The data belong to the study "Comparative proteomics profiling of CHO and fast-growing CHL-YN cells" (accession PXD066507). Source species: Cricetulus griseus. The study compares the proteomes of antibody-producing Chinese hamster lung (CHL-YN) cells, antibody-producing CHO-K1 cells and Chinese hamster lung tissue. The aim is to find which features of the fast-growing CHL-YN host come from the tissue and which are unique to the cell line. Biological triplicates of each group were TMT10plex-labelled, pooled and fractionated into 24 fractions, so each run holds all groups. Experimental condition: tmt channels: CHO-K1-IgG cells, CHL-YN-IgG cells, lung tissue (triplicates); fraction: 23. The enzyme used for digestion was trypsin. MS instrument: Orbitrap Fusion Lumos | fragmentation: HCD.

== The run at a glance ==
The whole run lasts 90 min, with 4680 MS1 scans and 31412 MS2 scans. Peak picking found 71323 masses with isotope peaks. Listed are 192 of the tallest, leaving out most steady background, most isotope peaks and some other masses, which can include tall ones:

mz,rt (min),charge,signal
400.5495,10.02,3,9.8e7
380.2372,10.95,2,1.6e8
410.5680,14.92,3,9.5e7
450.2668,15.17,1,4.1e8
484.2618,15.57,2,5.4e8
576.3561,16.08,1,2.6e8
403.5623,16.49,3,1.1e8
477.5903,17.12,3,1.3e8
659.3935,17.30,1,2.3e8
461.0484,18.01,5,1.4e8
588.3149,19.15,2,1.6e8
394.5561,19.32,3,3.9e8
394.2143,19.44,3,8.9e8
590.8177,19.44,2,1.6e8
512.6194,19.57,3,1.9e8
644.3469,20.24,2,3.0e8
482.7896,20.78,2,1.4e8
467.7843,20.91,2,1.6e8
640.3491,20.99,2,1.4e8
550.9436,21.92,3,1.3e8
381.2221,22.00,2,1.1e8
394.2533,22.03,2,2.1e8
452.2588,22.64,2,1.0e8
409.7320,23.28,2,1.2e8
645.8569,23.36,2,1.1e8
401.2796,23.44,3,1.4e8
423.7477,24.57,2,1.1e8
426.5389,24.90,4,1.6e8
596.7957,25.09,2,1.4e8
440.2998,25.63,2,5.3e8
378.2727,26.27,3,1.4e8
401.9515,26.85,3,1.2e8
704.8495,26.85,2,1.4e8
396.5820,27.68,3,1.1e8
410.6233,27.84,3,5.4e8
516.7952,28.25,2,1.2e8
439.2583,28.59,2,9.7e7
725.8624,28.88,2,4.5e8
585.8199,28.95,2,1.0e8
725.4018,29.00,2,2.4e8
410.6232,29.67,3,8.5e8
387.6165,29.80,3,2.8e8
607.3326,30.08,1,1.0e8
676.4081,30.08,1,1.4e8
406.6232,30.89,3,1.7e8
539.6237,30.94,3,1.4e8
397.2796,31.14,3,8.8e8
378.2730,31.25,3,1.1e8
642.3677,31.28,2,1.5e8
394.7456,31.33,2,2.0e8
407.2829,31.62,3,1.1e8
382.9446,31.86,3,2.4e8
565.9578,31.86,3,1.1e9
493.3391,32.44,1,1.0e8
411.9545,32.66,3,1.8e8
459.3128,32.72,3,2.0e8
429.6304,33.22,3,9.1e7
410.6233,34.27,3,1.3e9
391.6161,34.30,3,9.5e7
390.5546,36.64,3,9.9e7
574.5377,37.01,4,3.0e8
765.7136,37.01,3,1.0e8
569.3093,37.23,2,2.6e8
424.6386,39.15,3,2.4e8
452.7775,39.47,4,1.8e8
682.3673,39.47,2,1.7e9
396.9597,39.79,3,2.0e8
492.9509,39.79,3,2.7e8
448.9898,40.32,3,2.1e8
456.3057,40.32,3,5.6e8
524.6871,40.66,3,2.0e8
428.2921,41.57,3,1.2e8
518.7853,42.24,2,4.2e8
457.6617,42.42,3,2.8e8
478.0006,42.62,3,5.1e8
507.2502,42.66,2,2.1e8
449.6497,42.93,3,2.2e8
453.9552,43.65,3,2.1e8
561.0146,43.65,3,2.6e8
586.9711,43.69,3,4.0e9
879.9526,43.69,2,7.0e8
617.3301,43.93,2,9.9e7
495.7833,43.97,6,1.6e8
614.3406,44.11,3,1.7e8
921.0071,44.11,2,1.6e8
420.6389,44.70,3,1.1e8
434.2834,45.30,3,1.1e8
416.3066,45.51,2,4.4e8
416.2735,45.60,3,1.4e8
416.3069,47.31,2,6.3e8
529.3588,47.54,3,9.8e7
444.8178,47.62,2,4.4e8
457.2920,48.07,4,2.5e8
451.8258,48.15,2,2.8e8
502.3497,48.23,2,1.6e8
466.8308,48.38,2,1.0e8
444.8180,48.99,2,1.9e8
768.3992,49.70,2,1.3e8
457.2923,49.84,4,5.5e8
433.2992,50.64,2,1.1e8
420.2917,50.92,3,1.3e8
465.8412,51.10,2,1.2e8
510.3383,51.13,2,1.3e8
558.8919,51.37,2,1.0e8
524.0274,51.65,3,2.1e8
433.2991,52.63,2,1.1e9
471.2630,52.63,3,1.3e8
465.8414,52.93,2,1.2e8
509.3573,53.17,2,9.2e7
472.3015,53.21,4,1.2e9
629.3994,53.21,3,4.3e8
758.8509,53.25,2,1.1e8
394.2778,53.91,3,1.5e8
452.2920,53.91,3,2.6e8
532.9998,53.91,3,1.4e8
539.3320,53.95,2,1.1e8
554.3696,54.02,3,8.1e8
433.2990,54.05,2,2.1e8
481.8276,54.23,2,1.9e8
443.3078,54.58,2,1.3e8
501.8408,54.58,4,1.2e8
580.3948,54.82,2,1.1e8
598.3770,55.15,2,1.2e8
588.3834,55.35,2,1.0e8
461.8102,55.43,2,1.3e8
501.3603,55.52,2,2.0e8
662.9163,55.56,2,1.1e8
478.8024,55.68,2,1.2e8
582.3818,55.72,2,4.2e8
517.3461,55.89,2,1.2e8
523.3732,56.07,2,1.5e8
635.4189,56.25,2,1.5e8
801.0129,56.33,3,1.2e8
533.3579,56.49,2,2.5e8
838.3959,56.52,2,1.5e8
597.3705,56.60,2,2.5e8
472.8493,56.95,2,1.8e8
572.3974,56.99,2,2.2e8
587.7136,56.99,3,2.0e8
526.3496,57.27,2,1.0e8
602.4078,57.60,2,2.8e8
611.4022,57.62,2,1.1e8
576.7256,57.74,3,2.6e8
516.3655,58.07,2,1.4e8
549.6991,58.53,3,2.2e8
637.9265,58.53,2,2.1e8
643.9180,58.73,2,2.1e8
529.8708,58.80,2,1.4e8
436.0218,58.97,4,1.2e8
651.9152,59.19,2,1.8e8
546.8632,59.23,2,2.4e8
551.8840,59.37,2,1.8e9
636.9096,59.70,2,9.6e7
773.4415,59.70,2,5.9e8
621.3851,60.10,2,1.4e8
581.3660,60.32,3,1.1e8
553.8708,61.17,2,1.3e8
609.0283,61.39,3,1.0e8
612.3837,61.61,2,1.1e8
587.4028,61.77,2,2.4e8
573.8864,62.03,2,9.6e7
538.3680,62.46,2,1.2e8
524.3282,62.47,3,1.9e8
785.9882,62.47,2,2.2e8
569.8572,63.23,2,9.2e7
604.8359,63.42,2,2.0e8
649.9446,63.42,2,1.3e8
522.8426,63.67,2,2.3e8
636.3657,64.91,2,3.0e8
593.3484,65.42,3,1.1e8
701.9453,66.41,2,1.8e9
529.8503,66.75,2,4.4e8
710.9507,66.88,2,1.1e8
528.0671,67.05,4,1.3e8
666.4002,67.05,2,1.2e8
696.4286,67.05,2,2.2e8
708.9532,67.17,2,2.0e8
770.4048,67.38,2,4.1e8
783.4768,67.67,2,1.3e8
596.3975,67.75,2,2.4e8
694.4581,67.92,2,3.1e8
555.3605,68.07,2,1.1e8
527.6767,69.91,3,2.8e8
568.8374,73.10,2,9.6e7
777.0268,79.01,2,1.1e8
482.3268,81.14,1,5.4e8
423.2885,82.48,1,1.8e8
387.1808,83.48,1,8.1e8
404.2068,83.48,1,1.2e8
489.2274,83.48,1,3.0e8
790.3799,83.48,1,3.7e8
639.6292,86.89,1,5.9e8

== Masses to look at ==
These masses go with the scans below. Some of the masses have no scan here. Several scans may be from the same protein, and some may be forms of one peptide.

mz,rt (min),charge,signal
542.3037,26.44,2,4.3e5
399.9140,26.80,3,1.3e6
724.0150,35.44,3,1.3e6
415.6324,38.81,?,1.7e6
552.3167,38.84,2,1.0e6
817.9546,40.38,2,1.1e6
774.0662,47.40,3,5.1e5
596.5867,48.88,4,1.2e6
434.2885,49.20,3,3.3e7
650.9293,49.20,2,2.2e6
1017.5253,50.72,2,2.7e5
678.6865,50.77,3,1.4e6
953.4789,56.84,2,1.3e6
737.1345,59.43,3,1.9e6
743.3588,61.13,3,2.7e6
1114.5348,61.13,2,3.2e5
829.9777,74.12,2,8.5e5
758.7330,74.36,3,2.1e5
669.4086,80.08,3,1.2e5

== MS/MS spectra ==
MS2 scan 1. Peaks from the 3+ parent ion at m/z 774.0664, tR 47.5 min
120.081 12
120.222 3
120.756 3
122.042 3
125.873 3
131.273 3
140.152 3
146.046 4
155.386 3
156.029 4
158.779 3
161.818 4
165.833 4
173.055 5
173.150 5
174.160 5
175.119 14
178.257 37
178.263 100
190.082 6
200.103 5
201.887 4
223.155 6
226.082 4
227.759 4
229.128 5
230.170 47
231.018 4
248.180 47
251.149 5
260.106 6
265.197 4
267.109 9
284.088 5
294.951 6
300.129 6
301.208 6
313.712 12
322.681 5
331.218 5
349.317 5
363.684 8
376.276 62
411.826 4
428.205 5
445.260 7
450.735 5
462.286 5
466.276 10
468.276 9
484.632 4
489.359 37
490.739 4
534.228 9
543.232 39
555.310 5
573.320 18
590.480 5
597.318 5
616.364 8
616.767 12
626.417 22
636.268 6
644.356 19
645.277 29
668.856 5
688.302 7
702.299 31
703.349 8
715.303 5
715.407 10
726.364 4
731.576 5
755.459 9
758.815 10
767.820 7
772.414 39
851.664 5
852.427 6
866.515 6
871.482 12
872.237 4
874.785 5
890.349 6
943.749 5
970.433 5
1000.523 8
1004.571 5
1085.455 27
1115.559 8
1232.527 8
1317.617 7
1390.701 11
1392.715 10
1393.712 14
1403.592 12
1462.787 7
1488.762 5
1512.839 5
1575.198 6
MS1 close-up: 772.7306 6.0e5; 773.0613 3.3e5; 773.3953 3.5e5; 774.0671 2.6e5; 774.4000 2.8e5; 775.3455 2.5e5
Top candidate: [TMT6plex]-QSQAQVEDSDTFEHIK[TMT6plex] - 99%
Protein: Midasin (Mdn1, A0A9J7FJL6)
Peak annotations: Imm-F = 120.081, intact tag = 230.170, y3(2+) = 313.712, y1 = 376.276, b2 = 445.260, y2 = 489.359, b3-H2O = 555.310, b3 = 573.320, a4 = 616.364, y3 = 626.417, b4 = 644.356, y4 = 755.459, b5 = 772.414, b6 = 871.482, b7 = 1000.523, b8 = 1115.559, b10 = 1317.617

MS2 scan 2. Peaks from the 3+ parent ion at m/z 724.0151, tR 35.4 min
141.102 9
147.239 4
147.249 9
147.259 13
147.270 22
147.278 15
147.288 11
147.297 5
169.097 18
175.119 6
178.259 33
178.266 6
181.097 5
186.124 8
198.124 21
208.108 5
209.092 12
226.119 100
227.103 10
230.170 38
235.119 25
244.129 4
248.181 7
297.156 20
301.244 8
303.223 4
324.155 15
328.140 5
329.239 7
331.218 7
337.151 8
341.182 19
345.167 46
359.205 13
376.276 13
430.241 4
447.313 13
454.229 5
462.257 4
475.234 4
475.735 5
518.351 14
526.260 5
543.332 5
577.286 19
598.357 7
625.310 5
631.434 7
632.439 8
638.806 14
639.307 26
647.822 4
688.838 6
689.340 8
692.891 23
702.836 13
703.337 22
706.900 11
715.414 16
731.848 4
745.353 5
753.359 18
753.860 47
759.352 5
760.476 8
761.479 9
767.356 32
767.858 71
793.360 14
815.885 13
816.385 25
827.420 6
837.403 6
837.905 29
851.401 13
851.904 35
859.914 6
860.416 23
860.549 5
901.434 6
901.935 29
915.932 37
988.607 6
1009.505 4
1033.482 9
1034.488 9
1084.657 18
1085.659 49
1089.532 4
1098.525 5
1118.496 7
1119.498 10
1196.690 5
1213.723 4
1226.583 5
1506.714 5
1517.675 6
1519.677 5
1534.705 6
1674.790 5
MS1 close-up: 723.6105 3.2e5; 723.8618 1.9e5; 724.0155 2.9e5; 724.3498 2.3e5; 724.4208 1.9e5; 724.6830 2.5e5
Top candidate: [TMT6plex]-TMDTDRTPEQEPAQPQP - 90%
Protein: Midasin (Mdn1, A0A9J7FJL6)
Peak annotations: y2-H2O = 226.119, y2-NH3 = 227.103, intact tag = 230.170, y2 = 244.129, a1 = 303.223, y3-NH3 = 324.155, b1 = 331.218, y3 = 341.182, b2 = 462.257, b6(2+) = 475.234, b3 = 577.286, b9(2+) = 638.806, y12(2+) = 689.340, b10(2+) = 702.836, b11(2+) = 767.356, b5 = 793.360, b12(2+) = 815.885, b13(2+) = 851.401, b7-NH3 = 1033.482, b7-NH3 iso1 = 1034.488

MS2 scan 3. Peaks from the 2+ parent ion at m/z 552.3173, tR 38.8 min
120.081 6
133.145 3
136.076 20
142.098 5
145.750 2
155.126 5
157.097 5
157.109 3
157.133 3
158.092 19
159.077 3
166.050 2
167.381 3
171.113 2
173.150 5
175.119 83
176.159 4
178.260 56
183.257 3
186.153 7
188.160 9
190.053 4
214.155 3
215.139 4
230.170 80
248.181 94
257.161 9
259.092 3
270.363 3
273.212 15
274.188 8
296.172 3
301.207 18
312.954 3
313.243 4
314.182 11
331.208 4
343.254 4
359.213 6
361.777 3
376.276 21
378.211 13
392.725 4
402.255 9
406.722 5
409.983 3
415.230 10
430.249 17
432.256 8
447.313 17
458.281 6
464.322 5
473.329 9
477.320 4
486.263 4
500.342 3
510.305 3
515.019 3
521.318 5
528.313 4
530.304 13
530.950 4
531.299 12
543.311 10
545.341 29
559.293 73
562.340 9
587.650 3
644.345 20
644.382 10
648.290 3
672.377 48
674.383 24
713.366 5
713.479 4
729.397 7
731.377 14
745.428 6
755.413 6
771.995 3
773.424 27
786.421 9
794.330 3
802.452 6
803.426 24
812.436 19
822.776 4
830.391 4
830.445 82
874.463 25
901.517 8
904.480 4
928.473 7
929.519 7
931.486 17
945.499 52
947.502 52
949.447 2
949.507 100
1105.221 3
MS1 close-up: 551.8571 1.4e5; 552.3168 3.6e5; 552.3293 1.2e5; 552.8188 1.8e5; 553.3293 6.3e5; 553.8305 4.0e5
Top candidate: [TMT6plex]-AEELTGVR - 99%
Protein: Nucleolar pre-ribosomal-associated protein 1 isoform X2 (Urb1, A0A9J7GZC6)
Peak annotations: y1-H2O = 157.109, y1-NH3 = 158.092, y1 = 175.119, intact tag = 230.170, y2-NH3 = 257.161, a1 = 273.212, y2 = 274.188, b1 = 301.207, y3-NH3 = 314.182, y3 = 331.208, a2 = 402.255, y4-NH3 = 415.230, b2 = 430.249, y4 = 432.256, y5-NH3 = 528.313, a3 = 531.299, prec-H2O(2+) = 543.311, y5 = 545.341, b3 = 559.293, a4 = 644.382, b4 = 672.377, y6 = 674.383, a5 = 745.428, b5-H2O = 755.413, b5 = 773.424, a6 = 802.452, y7 = 803.426, b6-H2O = 812.436, b6 = 830.445, a7 = 901.517, b7 = 929.519

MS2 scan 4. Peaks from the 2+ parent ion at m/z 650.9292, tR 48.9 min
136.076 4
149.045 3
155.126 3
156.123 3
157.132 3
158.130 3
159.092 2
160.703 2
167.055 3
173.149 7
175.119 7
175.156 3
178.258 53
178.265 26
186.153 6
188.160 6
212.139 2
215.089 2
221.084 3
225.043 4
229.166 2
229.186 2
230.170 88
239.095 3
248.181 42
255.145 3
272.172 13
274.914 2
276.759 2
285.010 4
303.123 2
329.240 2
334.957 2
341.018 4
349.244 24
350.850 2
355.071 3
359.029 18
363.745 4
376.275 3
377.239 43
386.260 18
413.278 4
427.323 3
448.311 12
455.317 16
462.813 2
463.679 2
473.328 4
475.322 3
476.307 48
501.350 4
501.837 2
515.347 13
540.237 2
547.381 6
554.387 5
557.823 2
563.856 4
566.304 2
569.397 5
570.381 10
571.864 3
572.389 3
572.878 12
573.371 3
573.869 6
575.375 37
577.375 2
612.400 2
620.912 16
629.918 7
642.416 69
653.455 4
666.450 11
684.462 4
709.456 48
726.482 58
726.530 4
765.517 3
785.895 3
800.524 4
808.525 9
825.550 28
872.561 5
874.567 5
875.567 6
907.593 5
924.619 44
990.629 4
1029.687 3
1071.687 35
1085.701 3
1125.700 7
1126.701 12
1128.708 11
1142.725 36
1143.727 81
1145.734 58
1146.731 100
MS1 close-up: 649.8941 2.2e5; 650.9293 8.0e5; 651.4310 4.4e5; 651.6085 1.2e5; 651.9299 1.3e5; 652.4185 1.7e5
Top candidate: [TMT6plex]-FVVPK[TMT6plex]PR - 90%
Protein: Solute carrier family 25 member 3 (Slc25a3, A0A8C2M651)
Peak annotations: y1 = 175.119, intact tag = 230.170, y2-NH3 = 255.145, y2 = 272.172, a1 = 349.244, y4(2+) = 363.745, b1 = 377.239, y5(2+) = 413.278, a2 = 448.311, y6(2+) = 462.813, b2 = 476.307, b5(2+) = 515.347, a3 = 547.381, internal VPK[TMT6plex] = 554.387, b3 = 575.375, y3-NH3 = 612.400, prec-NH3(2+) = 642.416, internal VVPK[TMT6plex] = 653.455, y4-NH3 = 709.456, y4 = 726.482, y5-NH3 = 808.525, y5 = 825.550, y6-NH3 = 907.593, y6 = 924.619, b5 = 1029.687

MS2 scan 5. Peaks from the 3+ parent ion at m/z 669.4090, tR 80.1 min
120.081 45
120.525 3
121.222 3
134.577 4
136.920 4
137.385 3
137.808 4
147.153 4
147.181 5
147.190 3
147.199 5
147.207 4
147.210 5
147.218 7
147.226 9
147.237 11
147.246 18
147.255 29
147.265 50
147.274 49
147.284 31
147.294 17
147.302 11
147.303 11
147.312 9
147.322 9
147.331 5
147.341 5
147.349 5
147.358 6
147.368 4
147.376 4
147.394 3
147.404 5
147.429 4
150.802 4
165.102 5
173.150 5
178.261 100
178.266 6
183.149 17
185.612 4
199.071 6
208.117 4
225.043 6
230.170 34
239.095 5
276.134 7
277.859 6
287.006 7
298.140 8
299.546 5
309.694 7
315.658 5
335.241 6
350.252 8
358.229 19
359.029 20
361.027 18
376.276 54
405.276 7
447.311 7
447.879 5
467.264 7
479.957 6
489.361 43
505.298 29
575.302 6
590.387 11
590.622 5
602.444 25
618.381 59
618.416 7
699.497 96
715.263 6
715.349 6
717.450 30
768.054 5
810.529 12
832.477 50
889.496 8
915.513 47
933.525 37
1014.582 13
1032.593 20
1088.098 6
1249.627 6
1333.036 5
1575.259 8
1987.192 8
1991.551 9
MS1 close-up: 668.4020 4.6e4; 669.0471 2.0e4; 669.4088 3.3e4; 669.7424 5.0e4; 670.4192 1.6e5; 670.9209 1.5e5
Top candidate: [TMT6plex]-QFLVDTVFQPLLK[TMT6plex] - 99%
Protein: Midasin (Mdn1, A0A9J7FJL6)
Peak annotations: Imm-F = 120.081, intact tag = 230.170, internal FQ = 276.134, y4(2+) = 350.252, b1 = 358.229, y1 = 376.276, y2 = 489.361, b2 = 505.298, a3 = 590.387, y3 = 602.444, b3 = 618.381, y4 = 699.497, b4 = 717.450, y5-NH3 = 810.529, b5 = 832.477, b6-H2O = 915.513, b6 = 933.525, b7-H2O = 1014.582, b7 = 1032.593

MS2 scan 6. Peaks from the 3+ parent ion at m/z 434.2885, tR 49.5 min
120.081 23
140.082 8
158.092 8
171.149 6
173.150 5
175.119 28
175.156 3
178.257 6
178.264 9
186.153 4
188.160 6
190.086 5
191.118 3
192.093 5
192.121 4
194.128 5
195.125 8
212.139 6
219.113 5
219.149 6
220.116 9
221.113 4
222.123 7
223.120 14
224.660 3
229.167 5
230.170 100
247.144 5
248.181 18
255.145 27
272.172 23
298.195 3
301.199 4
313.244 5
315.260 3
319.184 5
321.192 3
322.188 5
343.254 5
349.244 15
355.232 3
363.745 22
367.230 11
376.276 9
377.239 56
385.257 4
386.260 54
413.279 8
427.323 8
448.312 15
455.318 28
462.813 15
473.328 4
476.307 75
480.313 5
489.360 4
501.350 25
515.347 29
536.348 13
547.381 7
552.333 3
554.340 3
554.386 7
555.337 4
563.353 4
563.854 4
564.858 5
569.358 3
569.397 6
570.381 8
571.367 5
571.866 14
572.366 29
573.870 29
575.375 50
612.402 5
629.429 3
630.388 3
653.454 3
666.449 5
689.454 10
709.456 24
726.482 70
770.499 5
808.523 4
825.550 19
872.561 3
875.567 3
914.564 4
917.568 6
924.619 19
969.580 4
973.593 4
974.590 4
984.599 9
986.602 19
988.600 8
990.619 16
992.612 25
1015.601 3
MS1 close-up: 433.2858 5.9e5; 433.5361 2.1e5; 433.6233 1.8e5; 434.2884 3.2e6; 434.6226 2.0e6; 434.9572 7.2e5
Same neutral mass as scan 4, at another charge. Shared peaks include scan 4's y1, y2, y4, y4(2+), y5, y5(2+), y6 and y6(2+).
Top candidate: [TMT6plex]-FVVPK[TMT6plex]PR - 99%
Protein: Solute carrier family 25 member 3 (Slc25a3, A0A8C2M651)
Peak annotations: Imm-F = 120.081, y1-NH3 = 158.092, y1 = 175.119, intact tag = 230.170, y2-NH3 = 255.145, y2 = 272.172, a1 = 349.244, y4-NH3(2+) = 355.232, y4(2+) = 363.745, b1 = 377.239, y5(2+) = 413.279, internal PK[TMT6plex]-CO = 427.323, a2 = 448.312, internal PK[TMT6plex] = 455.318, y6(2+) = 462.813, b2 = 476.307, b5(2+) = 515.347, a3 = 547.381, internal VPK[TMT6plex] = 554.386, b3 = 575.375, y3-NH3 = 612.402, y3 = 629.429, internal VVPK[TMT6plex] = 653.454, y4-NH3 = 709.456, y4 = 726.482, y5-NH3 = 808.523, y5 = 825.550, y6 = 924.619

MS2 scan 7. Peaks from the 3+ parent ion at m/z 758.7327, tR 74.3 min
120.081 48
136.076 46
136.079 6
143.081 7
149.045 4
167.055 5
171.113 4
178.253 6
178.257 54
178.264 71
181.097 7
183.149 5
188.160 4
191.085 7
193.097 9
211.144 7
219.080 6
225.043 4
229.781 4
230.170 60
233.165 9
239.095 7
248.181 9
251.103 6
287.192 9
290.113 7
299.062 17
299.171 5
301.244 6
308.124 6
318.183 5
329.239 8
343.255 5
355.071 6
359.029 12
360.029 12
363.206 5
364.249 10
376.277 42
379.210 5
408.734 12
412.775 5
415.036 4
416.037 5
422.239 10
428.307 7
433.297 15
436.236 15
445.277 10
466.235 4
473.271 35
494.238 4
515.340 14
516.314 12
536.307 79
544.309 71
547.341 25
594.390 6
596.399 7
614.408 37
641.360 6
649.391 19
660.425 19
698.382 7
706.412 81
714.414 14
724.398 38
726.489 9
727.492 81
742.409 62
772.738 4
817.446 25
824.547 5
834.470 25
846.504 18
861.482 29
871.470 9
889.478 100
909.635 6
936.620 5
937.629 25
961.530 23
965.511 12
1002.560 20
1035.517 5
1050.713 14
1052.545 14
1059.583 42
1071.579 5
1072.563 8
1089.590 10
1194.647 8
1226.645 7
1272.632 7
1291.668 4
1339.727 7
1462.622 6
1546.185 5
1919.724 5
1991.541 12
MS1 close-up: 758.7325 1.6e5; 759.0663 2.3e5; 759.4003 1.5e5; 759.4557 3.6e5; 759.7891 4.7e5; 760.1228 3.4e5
Top candidate: [TMT6plex]-GWAPTFIGYSMQGLC[Carbamidomethyl]K[TMT6plex] - 99%
Protein: Solute carrier family 25 member 3 (Slc25a3, A0A8C2M651)
Peak annotations: Imm-F = 120.081, Imm-Y = 136.076, internal IG = 171.113, internal SM-CO = 191.085, internal SM = 219.080, intact tag = 230.170, internal YS = 251.103, b1 = 287.192, internal GYS-H2O = 290.113, internal QGL = 299.171, internal GYS = 308.124, internal FIG = 318.183, y1 = 376.277, a2 = 445.277, b2 = 473.271, a3 = 516.314, y2 = 536.307, b3 = 544.309, b4 = 641.360, y3 = 649.391, y4 = 706.412, a5 = 714.414, b5-H2O = 724.398, b5 = 742.409, y5-NH3 = 817.446, y5 = 834.470, a6 = 861.482, b6-H2O = 871.470, b6 = 889.478, y6 = 965.511, b7 = 1002.560, y7-NH3 = 1035.517, y7 = 1052.545, b8 = 1059.583, y9 = 1272.632, b10-H2O = 1291.668

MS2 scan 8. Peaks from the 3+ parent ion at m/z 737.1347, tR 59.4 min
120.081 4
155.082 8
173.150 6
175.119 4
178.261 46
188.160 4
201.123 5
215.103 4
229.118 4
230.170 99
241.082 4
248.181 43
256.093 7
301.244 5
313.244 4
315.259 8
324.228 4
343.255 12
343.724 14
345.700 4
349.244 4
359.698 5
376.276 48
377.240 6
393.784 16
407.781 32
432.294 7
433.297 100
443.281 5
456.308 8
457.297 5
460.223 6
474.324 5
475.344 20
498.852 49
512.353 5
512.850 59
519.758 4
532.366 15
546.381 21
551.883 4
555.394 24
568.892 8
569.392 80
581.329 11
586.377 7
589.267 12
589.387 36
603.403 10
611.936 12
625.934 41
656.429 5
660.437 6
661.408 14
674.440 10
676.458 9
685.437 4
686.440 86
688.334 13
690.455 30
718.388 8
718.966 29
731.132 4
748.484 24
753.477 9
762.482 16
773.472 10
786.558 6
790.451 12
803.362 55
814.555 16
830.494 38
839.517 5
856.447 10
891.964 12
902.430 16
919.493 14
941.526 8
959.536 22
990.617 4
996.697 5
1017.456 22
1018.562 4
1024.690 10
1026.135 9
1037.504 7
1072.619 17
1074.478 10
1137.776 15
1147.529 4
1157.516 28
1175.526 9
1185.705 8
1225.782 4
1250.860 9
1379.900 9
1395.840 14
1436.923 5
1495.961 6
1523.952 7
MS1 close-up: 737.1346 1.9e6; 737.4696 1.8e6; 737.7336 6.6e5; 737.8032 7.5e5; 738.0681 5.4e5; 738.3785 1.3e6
Top candidate: [TMT6plex]-LNK[TMT6plex]PILLEGSPGVGK[TMT6plex] - 99%
Protein: Midasin (Mdn1, A0A9J7FJL6)
Peak annotations: internal PG = 155.082, intact tag = 230.170, a1 = 315.259, internal PIL = 324.228, b1 = 343.255, y5(2+) = 343.724, y1 = 376.276, b3(2+) = 407.781, y2 = 433.297, b4(2+) = 456.308, b2 = 457.297, b5(2+) = 512.850, y3 = 532.366, b6(2+) = 569.392, y4 = 589.387, b7(2+) = 625.934, y5 = 686.440, b8(2+) = 690.455, b9(2+) = 718.966, prec-H2O(3+) = 731.132, b10-H2O(2+) = 753.477, b10(2+) = 762.482, y6 = 773.472, a3 = 786.558, b3 = 814.555, y7 = 830.494, b12(2+) = 839.517, y8-H2O = 941.526, y8 = 959.536, a5 = 996.697, b5 = 1024.690, y9 = 1072.619, b6 = 1137.776, y10 = 1185.705, b7 = 1250.860, b8 = 1379.900, y12 = 1395.840, b9 = 1436.923, a10 = 1495.961, b10 = 1523.952

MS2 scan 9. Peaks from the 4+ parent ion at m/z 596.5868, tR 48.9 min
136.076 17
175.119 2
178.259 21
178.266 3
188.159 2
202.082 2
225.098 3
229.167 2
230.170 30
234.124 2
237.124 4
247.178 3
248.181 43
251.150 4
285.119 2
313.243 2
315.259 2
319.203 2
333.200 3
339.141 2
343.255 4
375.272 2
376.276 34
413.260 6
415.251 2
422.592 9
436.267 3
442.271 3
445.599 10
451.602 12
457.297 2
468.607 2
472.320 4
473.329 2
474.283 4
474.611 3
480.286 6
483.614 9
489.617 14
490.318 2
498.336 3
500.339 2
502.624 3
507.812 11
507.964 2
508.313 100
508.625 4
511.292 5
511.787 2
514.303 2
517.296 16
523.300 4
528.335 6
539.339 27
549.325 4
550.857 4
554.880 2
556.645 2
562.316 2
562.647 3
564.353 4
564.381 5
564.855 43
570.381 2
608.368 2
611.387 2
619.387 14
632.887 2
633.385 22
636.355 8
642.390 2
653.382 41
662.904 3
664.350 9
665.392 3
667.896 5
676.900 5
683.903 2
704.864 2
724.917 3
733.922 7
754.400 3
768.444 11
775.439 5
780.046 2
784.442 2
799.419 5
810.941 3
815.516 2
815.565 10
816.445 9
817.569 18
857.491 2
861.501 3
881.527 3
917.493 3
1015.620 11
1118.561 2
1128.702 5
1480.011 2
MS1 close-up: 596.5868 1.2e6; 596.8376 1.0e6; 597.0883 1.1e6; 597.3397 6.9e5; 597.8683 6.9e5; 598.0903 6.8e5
Top candidate: unidentified

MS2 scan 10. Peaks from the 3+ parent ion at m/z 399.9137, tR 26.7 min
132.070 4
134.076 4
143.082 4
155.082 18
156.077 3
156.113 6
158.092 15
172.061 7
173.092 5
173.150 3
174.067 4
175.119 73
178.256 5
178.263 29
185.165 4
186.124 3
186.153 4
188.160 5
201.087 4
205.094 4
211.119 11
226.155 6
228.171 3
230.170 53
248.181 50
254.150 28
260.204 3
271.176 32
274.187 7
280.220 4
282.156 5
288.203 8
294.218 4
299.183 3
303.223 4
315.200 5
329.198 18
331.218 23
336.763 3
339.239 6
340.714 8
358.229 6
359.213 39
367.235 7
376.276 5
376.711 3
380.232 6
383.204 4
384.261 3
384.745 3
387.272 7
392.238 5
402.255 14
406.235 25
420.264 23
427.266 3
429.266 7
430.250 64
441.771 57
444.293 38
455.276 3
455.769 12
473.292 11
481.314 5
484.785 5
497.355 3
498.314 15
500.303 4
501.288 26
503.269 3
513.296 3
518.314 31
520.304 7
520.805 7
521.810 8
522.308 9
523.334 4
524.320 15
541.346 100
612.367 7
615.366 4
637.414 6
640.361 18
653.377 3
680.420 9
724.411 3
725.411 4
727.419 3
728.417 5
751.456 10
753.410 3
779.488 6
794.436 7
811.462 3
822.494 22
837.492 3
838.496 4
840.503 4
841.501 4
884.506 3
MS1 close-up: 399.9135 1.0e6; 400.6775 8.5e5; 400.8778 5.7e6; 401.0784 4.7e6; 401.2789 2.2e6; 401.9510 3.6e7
Top candidate: [TMT6plex]-EAARPGVLR - 99%
Protein: 2-aminoethanethiol dioxygenase (A0A8C2LD26)
Peak annotations: internal AA = 143.082, internal PG = 155.082, y1-NH3 = 158.092, y1 = 175.119, intact tag = 230.170, internal PGV = 254.150, y5(2+) = 271.176, y2 = 288.203, internal AAR = 299.183, b4(2+) = 329.198, a1 = 331.218, y6-NH3(2+) = 340.714, b1 = 359.213, internal PGVL = 367.235, y7(2+) = 384.745, y3 = 387.272, a2 = 402.255, b6(2+) = 406.235, y8(2+) = 420.264, y4-NH3 = 427.266, b2 = 430.250, y4 = 444.293, b7(2+) = 455.769, a3 = 473.292, b3 = 501.288, y5-NH3 = 524.320, y5 = 541.346, b4-NH3 = 640.361, y6-NH3 = 680.420, y7-NH3 = 751.456, b6-NH3 = 794.436, b6 = 811.462, y8-NH3 = 822.494

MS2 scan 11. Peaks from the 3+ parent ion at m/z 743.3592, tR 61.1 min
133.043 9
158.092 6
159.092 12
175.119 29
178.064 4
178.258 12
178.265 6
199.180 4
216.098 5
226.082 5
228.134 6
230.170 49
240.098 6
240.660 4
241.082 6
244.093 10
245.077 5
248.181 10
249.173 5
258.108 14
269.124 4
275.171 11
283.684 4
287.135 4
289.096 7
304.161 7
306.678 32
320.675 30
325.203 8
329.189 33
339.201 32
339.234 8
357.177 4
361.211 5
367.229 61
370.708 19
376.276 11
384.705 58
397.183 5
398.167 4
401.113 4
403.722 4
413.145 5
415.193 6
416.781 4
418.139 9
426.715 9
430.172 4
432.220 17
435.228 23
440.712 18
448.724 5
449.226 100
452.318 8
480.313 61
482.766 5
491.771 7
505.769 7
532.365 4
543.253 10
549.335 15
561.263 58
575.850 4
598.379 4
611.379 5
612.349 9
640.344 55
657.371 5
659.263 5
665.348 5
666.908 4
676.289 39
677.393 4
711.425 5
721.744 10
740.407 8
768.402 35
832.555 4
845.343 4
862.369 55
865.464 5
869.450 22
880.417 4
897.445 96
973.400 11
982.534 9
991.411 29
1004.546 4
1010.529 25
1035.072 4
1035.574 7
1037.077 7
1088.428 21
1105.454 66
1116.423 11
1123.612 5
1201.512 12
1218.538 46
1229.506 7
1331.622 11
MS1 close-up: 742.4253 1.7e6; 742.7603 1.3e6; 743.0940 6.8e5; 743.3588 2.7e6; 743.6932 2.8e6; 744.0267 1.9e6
Top candidate: [TMT6plex]-HLC[Carbamidomethyl]QEIINEWDEQER - 99%
Protein: Midasin (Mdn1, A0A9J7FJL6)
Peak annotations: Imm-C(cam) = 133.043, y1-NH3 = 158.092, Imm-W = 159.092, y1 = 175.119, internal NE-CO = 216.098, internal NE-H2O = 226.082, internal IN = 228.134, intact tag = 230.170, internal QE-H2O = 240.098, b2(2+) = 240.660, internal NE = 244.093, internal DE = 245.077, internal QE = 258.108, y2-NH3 = 287.135, internal C[Carbamidomethyl]Q = 289.096, y2 = 304.161, b3(2+) = 320.675, a1 = 339.234, internal INE = 357.177, b1 = 367.229, b4(2+) = 384.705, y3-NH3 = 415.193, internal C[Carbamidomethyl]QE = 418.139, internal NEW = 430.172, y3 = 432.220, b5-NH3(2+) = 440.712, b5(2+) = 449.226, a2 = 452.318, b2 = 480.313, b6(2+) = 505.769, y4-H2O = 543.253, y4 = 561.263, a3 = 612.349, b3 = 640.344, y5-NH3 = 659.263, y5 = 676.289, a4 = 740.407, b4 = 768.402, y6-NH3 = 845.343, y6 = 862.369, a5 = 869.450, b5-NH3 = 880.417, b5 = 897.445, y7-H2O = 973.400, a6 = 982.534, y7 = 991.411, b6 = 1010.529, y8-NH3 = 1088.428, y8 = 1105.454, b7 = 1123.612, y9-NH3 = 1201.512, y9 = 1218.538, y10 = 1331.622

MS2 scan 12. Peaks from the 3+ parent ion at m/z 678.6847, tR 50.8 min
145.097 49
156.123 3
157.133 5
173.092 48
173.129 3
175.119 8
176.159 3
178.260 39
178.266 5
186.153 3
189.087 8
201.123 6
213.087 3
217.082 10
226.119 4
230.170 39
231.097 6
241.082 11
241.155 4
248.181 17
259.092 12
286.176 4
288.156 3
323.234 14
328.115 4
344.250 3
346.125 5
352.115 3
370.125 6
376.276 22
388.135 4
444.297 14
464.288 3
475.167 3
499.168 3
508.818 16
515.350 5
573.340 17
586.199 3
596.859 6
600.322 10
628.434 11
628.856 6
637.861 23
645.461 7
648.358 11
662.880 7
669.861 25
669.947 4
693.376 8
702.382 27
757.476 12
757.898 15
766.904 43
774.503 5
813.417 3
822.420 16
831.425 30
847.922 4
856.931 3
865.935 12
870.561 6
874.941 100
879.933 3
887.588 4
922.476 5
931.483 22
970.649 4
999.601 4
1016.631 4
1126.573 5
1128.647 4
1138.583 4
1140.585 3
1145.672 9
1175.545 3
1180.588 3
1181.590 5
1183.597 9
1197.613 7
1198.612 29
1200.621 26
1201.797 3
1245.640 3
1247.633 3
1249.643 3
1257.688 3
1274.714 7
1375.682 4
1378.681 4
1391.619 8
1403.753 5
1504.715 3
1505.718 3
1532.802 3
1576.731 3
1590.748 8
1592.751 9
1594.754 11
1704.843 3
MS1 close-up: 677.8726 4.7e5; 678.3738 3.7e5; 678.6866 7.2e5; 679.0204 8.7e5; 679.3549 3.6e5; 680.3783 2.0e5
Top candidate: TALSEEEEEELELRK[TMT6plex] - 99%
Protein: Midasin (Mdn1, A0A9J7FJL6)
Peak annotations: a2 = 145.097, b2 = 173.092, internal LS-CO = 173.129, internal SE-CO = 189.087, internal LS = 201.123, internal SE = 217.082, intact tag = 230.170, internal EE-CO = 231.097, internal EE-H2O = 241.082, internal EE = 259.092, b3 = 286.176, y3(2+) = 323.234, internal SEE-H2O = 328.115, internal SEE = 346.125, internal EEE-H2O = 370.125, y1 = 376.276, internal EEE = 388.135, y5(2+) = 444.297, internal SEEE = 475.167, y6(2+) = 508.818, y2-NH3 = 515.350, y7(2+) = 573.340, y3-NH3 = 628.434, y8-H2O(2+) = 628.856, y8(2+) = 637.861, y3 = 645.461, y9-H2O(2+) = 693.376, y9(2+) = 702.382, y4-NH3 = 757.476, y10-H2O(2+) = 757.898, y10(2+) = 766.904, y4 = 774.503, y11-H2O(2+) = 822.420, y11(2+) = 831.425, y12-H2O(2+) = 865.935, y5-NH3 = 870.561, y12(2+) = 874.941, y5 = 887.588, y13-H2O(2+) = 922.476, y13(2+) = 931.483, y6-NH3 = 999.601, y6 = 1016.631, y7-NH3 = 1128.647, y7 = 1145.672, y8-NH3 = 1257.688, y8 = 1274.714, y9 = 1403.753, y10 = 1532.802

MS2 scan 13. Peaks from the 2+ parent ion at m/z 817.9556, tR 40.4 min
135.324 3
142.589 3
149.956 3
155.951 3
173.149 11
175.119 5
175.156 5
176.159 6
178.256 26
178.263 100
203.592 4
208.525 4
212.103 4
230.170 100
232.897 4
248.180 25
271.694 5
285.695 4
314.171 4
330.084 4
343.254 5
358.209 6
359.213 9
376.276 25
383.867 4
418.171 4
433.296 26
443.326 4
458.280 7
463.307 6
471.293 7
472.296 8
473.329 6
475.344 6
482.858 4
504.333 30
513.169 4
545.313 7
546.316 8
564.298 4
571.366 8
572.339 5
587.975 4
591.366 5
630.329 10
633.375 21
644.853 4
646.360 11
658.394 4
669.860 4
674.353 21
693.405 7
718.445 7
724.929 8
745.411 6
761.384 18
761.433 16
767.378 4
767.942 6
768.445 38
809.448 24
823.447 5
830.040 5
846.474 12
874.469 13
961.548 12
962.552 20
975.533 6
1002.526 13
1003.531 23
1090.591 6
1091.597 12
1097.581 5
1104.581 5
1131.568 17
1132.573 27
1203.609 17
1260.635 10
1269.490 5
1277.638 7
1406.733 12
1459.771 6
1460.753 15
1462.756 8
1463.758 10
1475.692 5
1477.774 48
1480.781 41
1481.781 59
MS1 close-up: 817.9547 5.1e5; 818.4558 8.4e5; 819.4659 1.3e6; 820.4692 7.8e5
Top candidate: [TMT6plex]-SK[Succinyl]ESLQEAGK[TMT6plex] - 90%
Protein: Monocarboxylate transporter 1 (Slc16a1, G3IDS7)
Peak annotations: intact tag = 230.170, y1 = 376.276, y2 = 433.296, y3 = 504.333, b2 = 545.313, y4 = 633.375, a3 = 646.360, b3 = 674.353, b4 = 761.384, y5 = 761.433, a5 = 846.474, b5 = 874.469, y7 = 961.548, b6 = 1002.526, y8 = 1090.591, b7 = 1131.568

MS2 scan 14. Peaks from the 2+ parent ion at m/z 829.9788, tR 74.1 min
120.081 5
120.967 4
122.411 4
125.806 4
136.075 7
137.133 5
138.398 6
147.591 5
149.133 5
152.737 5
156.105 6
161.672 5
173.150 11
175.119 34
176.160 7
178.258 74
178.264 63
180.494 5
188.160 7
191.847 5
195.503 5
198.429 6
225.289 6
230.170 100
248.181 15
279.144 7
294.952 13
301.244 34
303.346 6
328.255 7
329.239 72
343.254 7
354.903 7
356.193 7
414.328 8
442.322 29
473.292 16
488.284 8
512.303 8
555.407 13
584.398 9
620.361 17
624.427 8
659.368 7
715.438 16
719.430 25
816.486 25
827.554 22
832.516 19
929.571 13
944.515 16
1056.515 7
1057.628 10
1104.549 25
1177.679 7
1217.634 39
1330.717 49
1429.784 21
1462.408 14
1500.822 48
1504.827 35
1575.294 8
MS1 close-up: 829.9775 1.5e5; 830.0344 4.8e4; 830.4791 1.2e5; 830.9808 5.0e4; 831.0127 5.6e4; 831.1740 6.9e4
Top candidate: [TMT6plex]-VILC[Carbamidomethyl]TIQNLAER - 99%
Protein: Midasin (Mdn1, A0A9J7FJL6)
Peak annotations: y1 = 175.119, intact tag = 230.170, a1 = 301.244, b1 = 329.239, internal IQN = 356.193, a2 = 414.328, b2 = 442.322, y4 = 488.284, b3 = 555.407, b4 = 715.438, b5 = 816.486, b6 = 929.571, y8 = 944.515, b7 = 1057.628, y9 = 1104.549, y10 = 1217.634, y11 = 1330.717
Probable second peptide in the scan: [TMT6plex]-TAAFVLPILQK[TMT6plex], charge 2, m/z 830.03; its peaks: b3 = 473.292, b4 = 620.361, b5 = 719.430, y5 = 827.554, b6 = 832.516

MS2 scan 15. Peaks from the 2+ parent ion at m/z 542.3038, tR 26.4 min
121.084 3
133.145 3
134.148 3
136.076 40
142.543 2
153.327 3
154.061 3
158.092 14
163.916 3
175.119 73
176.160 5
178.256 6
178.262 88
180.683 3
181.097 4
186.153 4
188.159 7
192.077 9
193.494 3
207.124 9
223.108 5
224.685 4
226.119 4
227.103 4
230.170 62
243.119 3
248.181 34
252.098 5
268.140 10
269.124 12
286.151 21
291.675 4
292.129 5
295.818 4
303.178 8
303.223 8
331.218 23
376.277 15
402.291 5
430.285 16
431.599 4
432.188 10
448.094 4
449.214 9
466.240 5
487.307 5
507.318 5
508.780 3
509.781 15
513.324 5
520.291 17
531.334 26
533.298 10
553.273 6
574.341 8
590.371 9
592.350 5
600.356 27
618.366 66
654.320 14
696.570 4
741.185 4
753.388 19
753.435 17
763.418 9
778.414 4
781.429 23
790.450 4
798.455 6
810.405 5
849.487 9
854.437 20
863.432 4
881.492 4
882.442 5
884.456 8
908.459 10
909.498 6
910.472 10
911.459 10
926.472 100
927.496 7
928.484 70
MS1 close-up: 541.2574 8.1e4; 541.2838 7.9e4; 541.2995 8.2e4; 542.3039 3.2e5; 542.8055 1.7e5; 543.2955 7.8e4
Top candidate: [TMT6plex]-TVTSYQR - 99%
Protein: Synaptopodin-2 (Synpo2, A0A9J7F7N8)
Peak annotations: Imm-Y = 136.076, y1-NH3 = 158.092, y1 = 175.119, intact tag = 230.170, y2-NH3 = 286.151, y2 = 303.178, a1 = 303.223, b1 = 331.218, a2 = 402.291, b2 = 430.285, y3-NH3 = 449.214, y3 = 466.240, b3-H2O = 513.324, b3 = 531.334, prec-H2O(2+) = 533.298, y4 = 553.273, a4 = 590.371, b4-H2O = 600.356, b4 = 618.366, y5 = 654.320, y6 = 753.388, a5 = 753.435, b5-H2O = 763.418, b5 = 781.429

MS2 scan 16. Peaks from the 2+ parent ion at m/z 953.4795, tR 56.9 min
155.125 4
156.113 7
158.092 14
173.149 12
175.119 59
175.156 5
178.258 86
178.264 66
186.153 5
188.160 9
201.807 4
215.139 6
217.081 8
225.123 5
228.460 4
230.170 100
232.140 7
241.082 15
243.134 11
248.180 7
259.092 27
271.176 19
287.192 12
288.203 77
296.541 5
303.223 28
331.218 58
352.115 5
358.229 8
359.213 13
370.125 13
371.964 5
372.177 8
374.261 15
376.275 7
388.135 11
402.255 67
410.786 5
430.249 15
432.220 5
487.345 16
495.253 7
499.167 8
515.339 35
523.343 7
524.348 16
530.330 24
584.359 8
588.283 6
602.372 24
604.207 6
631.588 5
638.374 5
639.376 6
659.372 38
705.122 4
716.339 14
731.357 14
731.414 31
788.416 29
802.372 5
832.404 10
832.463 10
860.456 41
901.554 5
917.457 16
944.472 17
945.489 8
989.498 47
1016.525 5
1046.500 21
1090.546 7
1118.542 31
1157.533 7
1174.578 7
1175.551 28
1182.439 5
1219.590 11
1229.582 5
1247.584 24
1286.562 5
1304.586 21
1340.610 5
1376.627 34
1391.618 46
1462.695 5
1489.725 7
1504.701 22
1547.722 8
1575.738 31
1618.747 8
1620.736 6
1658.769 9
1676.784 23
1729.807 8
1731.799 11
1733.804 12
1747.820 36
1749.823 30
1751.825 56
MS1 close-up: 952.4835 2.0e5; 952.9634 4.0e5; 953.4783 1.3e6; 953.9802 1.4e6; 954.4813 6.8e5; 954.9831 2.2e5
Top candidate: [TMT6plex]-TALSEEEEEELELR - 99%
Protein: Midasin (Mdn1, A0A9J7FJL6)
Peak annotations: y1-NH3 = 158.092, y1 = 175.119, internal EL-CO = 215.139, internal SE = 217.081, internal EL-H2O = 225.123, intact tag = 230.170, internal EE-H2O = 241.082, internal EL = 243.134, internal EE = 259.092, y2-NH3 = 271.176, y2 = 288.203, a1 = 303.223, b1 = 331.218, internal EEE-H2O = 370.125, internal EEL = 372.177, a2 = 374.261, internal EEE = 388.135, b2 = 402.255, a3 = 487.345, b3 = 515.339, y4 = 530.330, b4-H2O = 584.359, b4 = 602.372, y5 = 659.372, b5 = 731.414, y6 = 788.416, a6 = 832.463, b6 = 860.456, y7 = 917.457, prec-H2O(2+) = 944.472, b7 = 989.498, y8 = 1046.500, a8 = 1090.546, b8 = 1118.542, y9-H2O = 1157.533, y9 = 1175.551, a9 = 1219.590, b9-H2O = 1229.582, b9 = 1247.584, y10 = 1304.586, b10 = 1376.627, y11 = 1391.618, y12 = 1504.701, y13 = 1575.738, b12 = 1618.747

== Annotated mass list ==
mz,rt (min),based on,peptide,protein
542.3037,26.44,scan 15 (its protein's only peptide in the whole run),[TMT6plex]-TVTSYQR,Synpo2 (rests on one peptide)
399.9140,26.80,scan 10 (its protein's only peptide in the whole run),[TMT6plex]-EAARPGVLR,2-aminoethanethiol dioxygenase (A0A8C2LD26) (rests on one peptide)
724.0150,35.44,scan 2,[TMT6plex]-TMDTDRTPEQEPAQPQP,Mdn1
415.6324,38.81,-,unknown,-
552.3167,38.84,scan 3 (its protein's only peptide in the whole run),[TMT6plex]-AEELTGVR,Urb1 (rests on one peptide)
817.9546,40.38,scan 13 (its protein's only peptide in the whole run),[TMT6plex]-SK[Succinyl]ESLQEAGK[TMT6plex],Slc16a1 (rests on one peptide)
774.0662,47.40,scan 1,[TMT6plex]-QSQAQVEDSDTFEHIK[TMT6plex],Mdn1
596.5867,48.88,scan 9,unknown,-
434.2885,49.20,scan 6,[TMT6plex]-FVVPK[TMT6plex]PR,Slc25a3
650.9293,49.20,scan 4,[TMT6plex]-FVVPK[TMT6plex]PR,Slc25a3
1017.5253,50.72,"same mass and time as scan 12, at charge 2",TALSEEEEEELELRK[TMT6plex],Mdn1
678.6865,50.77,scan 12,TALSEEEEEELELRK[TMT6plex],Mdn1
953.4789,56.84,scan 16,[TMT6plex]-TALSEEEEEELELR,Mdn1
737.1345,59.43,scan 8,[TMT6plex]-LNK[TMT6plex]PILLEGSPGVGK[TMT6plex],Mdn1
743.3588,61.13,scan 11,[TMT6plex]-HLC[Carbamidomethyl]QEIINEWDEQER,Mdn1
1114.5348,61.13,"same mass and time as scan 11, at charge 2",[TMT6plex]-HLC[Carbamidomethyl]QEIINEWDEQER,Mdn1
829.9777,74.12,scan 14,[TMT6plex]-VILC[Carbamidomethyl]TIQNLAER,Mdn1
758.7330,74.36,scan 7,[TMT6plex]-GWAPTFIGYSMQGLC[Carbamidomethyl]K[TMT6plex],Slc25a3
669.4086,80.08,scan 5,[TMT6plex]-QFLVDTVFQPLLK[TMT6plex],Mdn1

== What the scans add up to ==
- Scans 1, 2, 5, 8, 11, 12, 14 and 16: 8 peptides of Midasin (Mdn1, A0A9J7FJL6). These scans cover residues 1741-1755, 3519-3533, 3555-3569, 4504-4515, 5112-5144 and 5258-5270 of its 5586 residues.
- Scans 4, 6 and 7: 2 peptides of Solute carrier family 25 member 3 (Slc25a3, A0A8C2M651). These scans cover residues 118-133 and 244-250 of its 358 residues.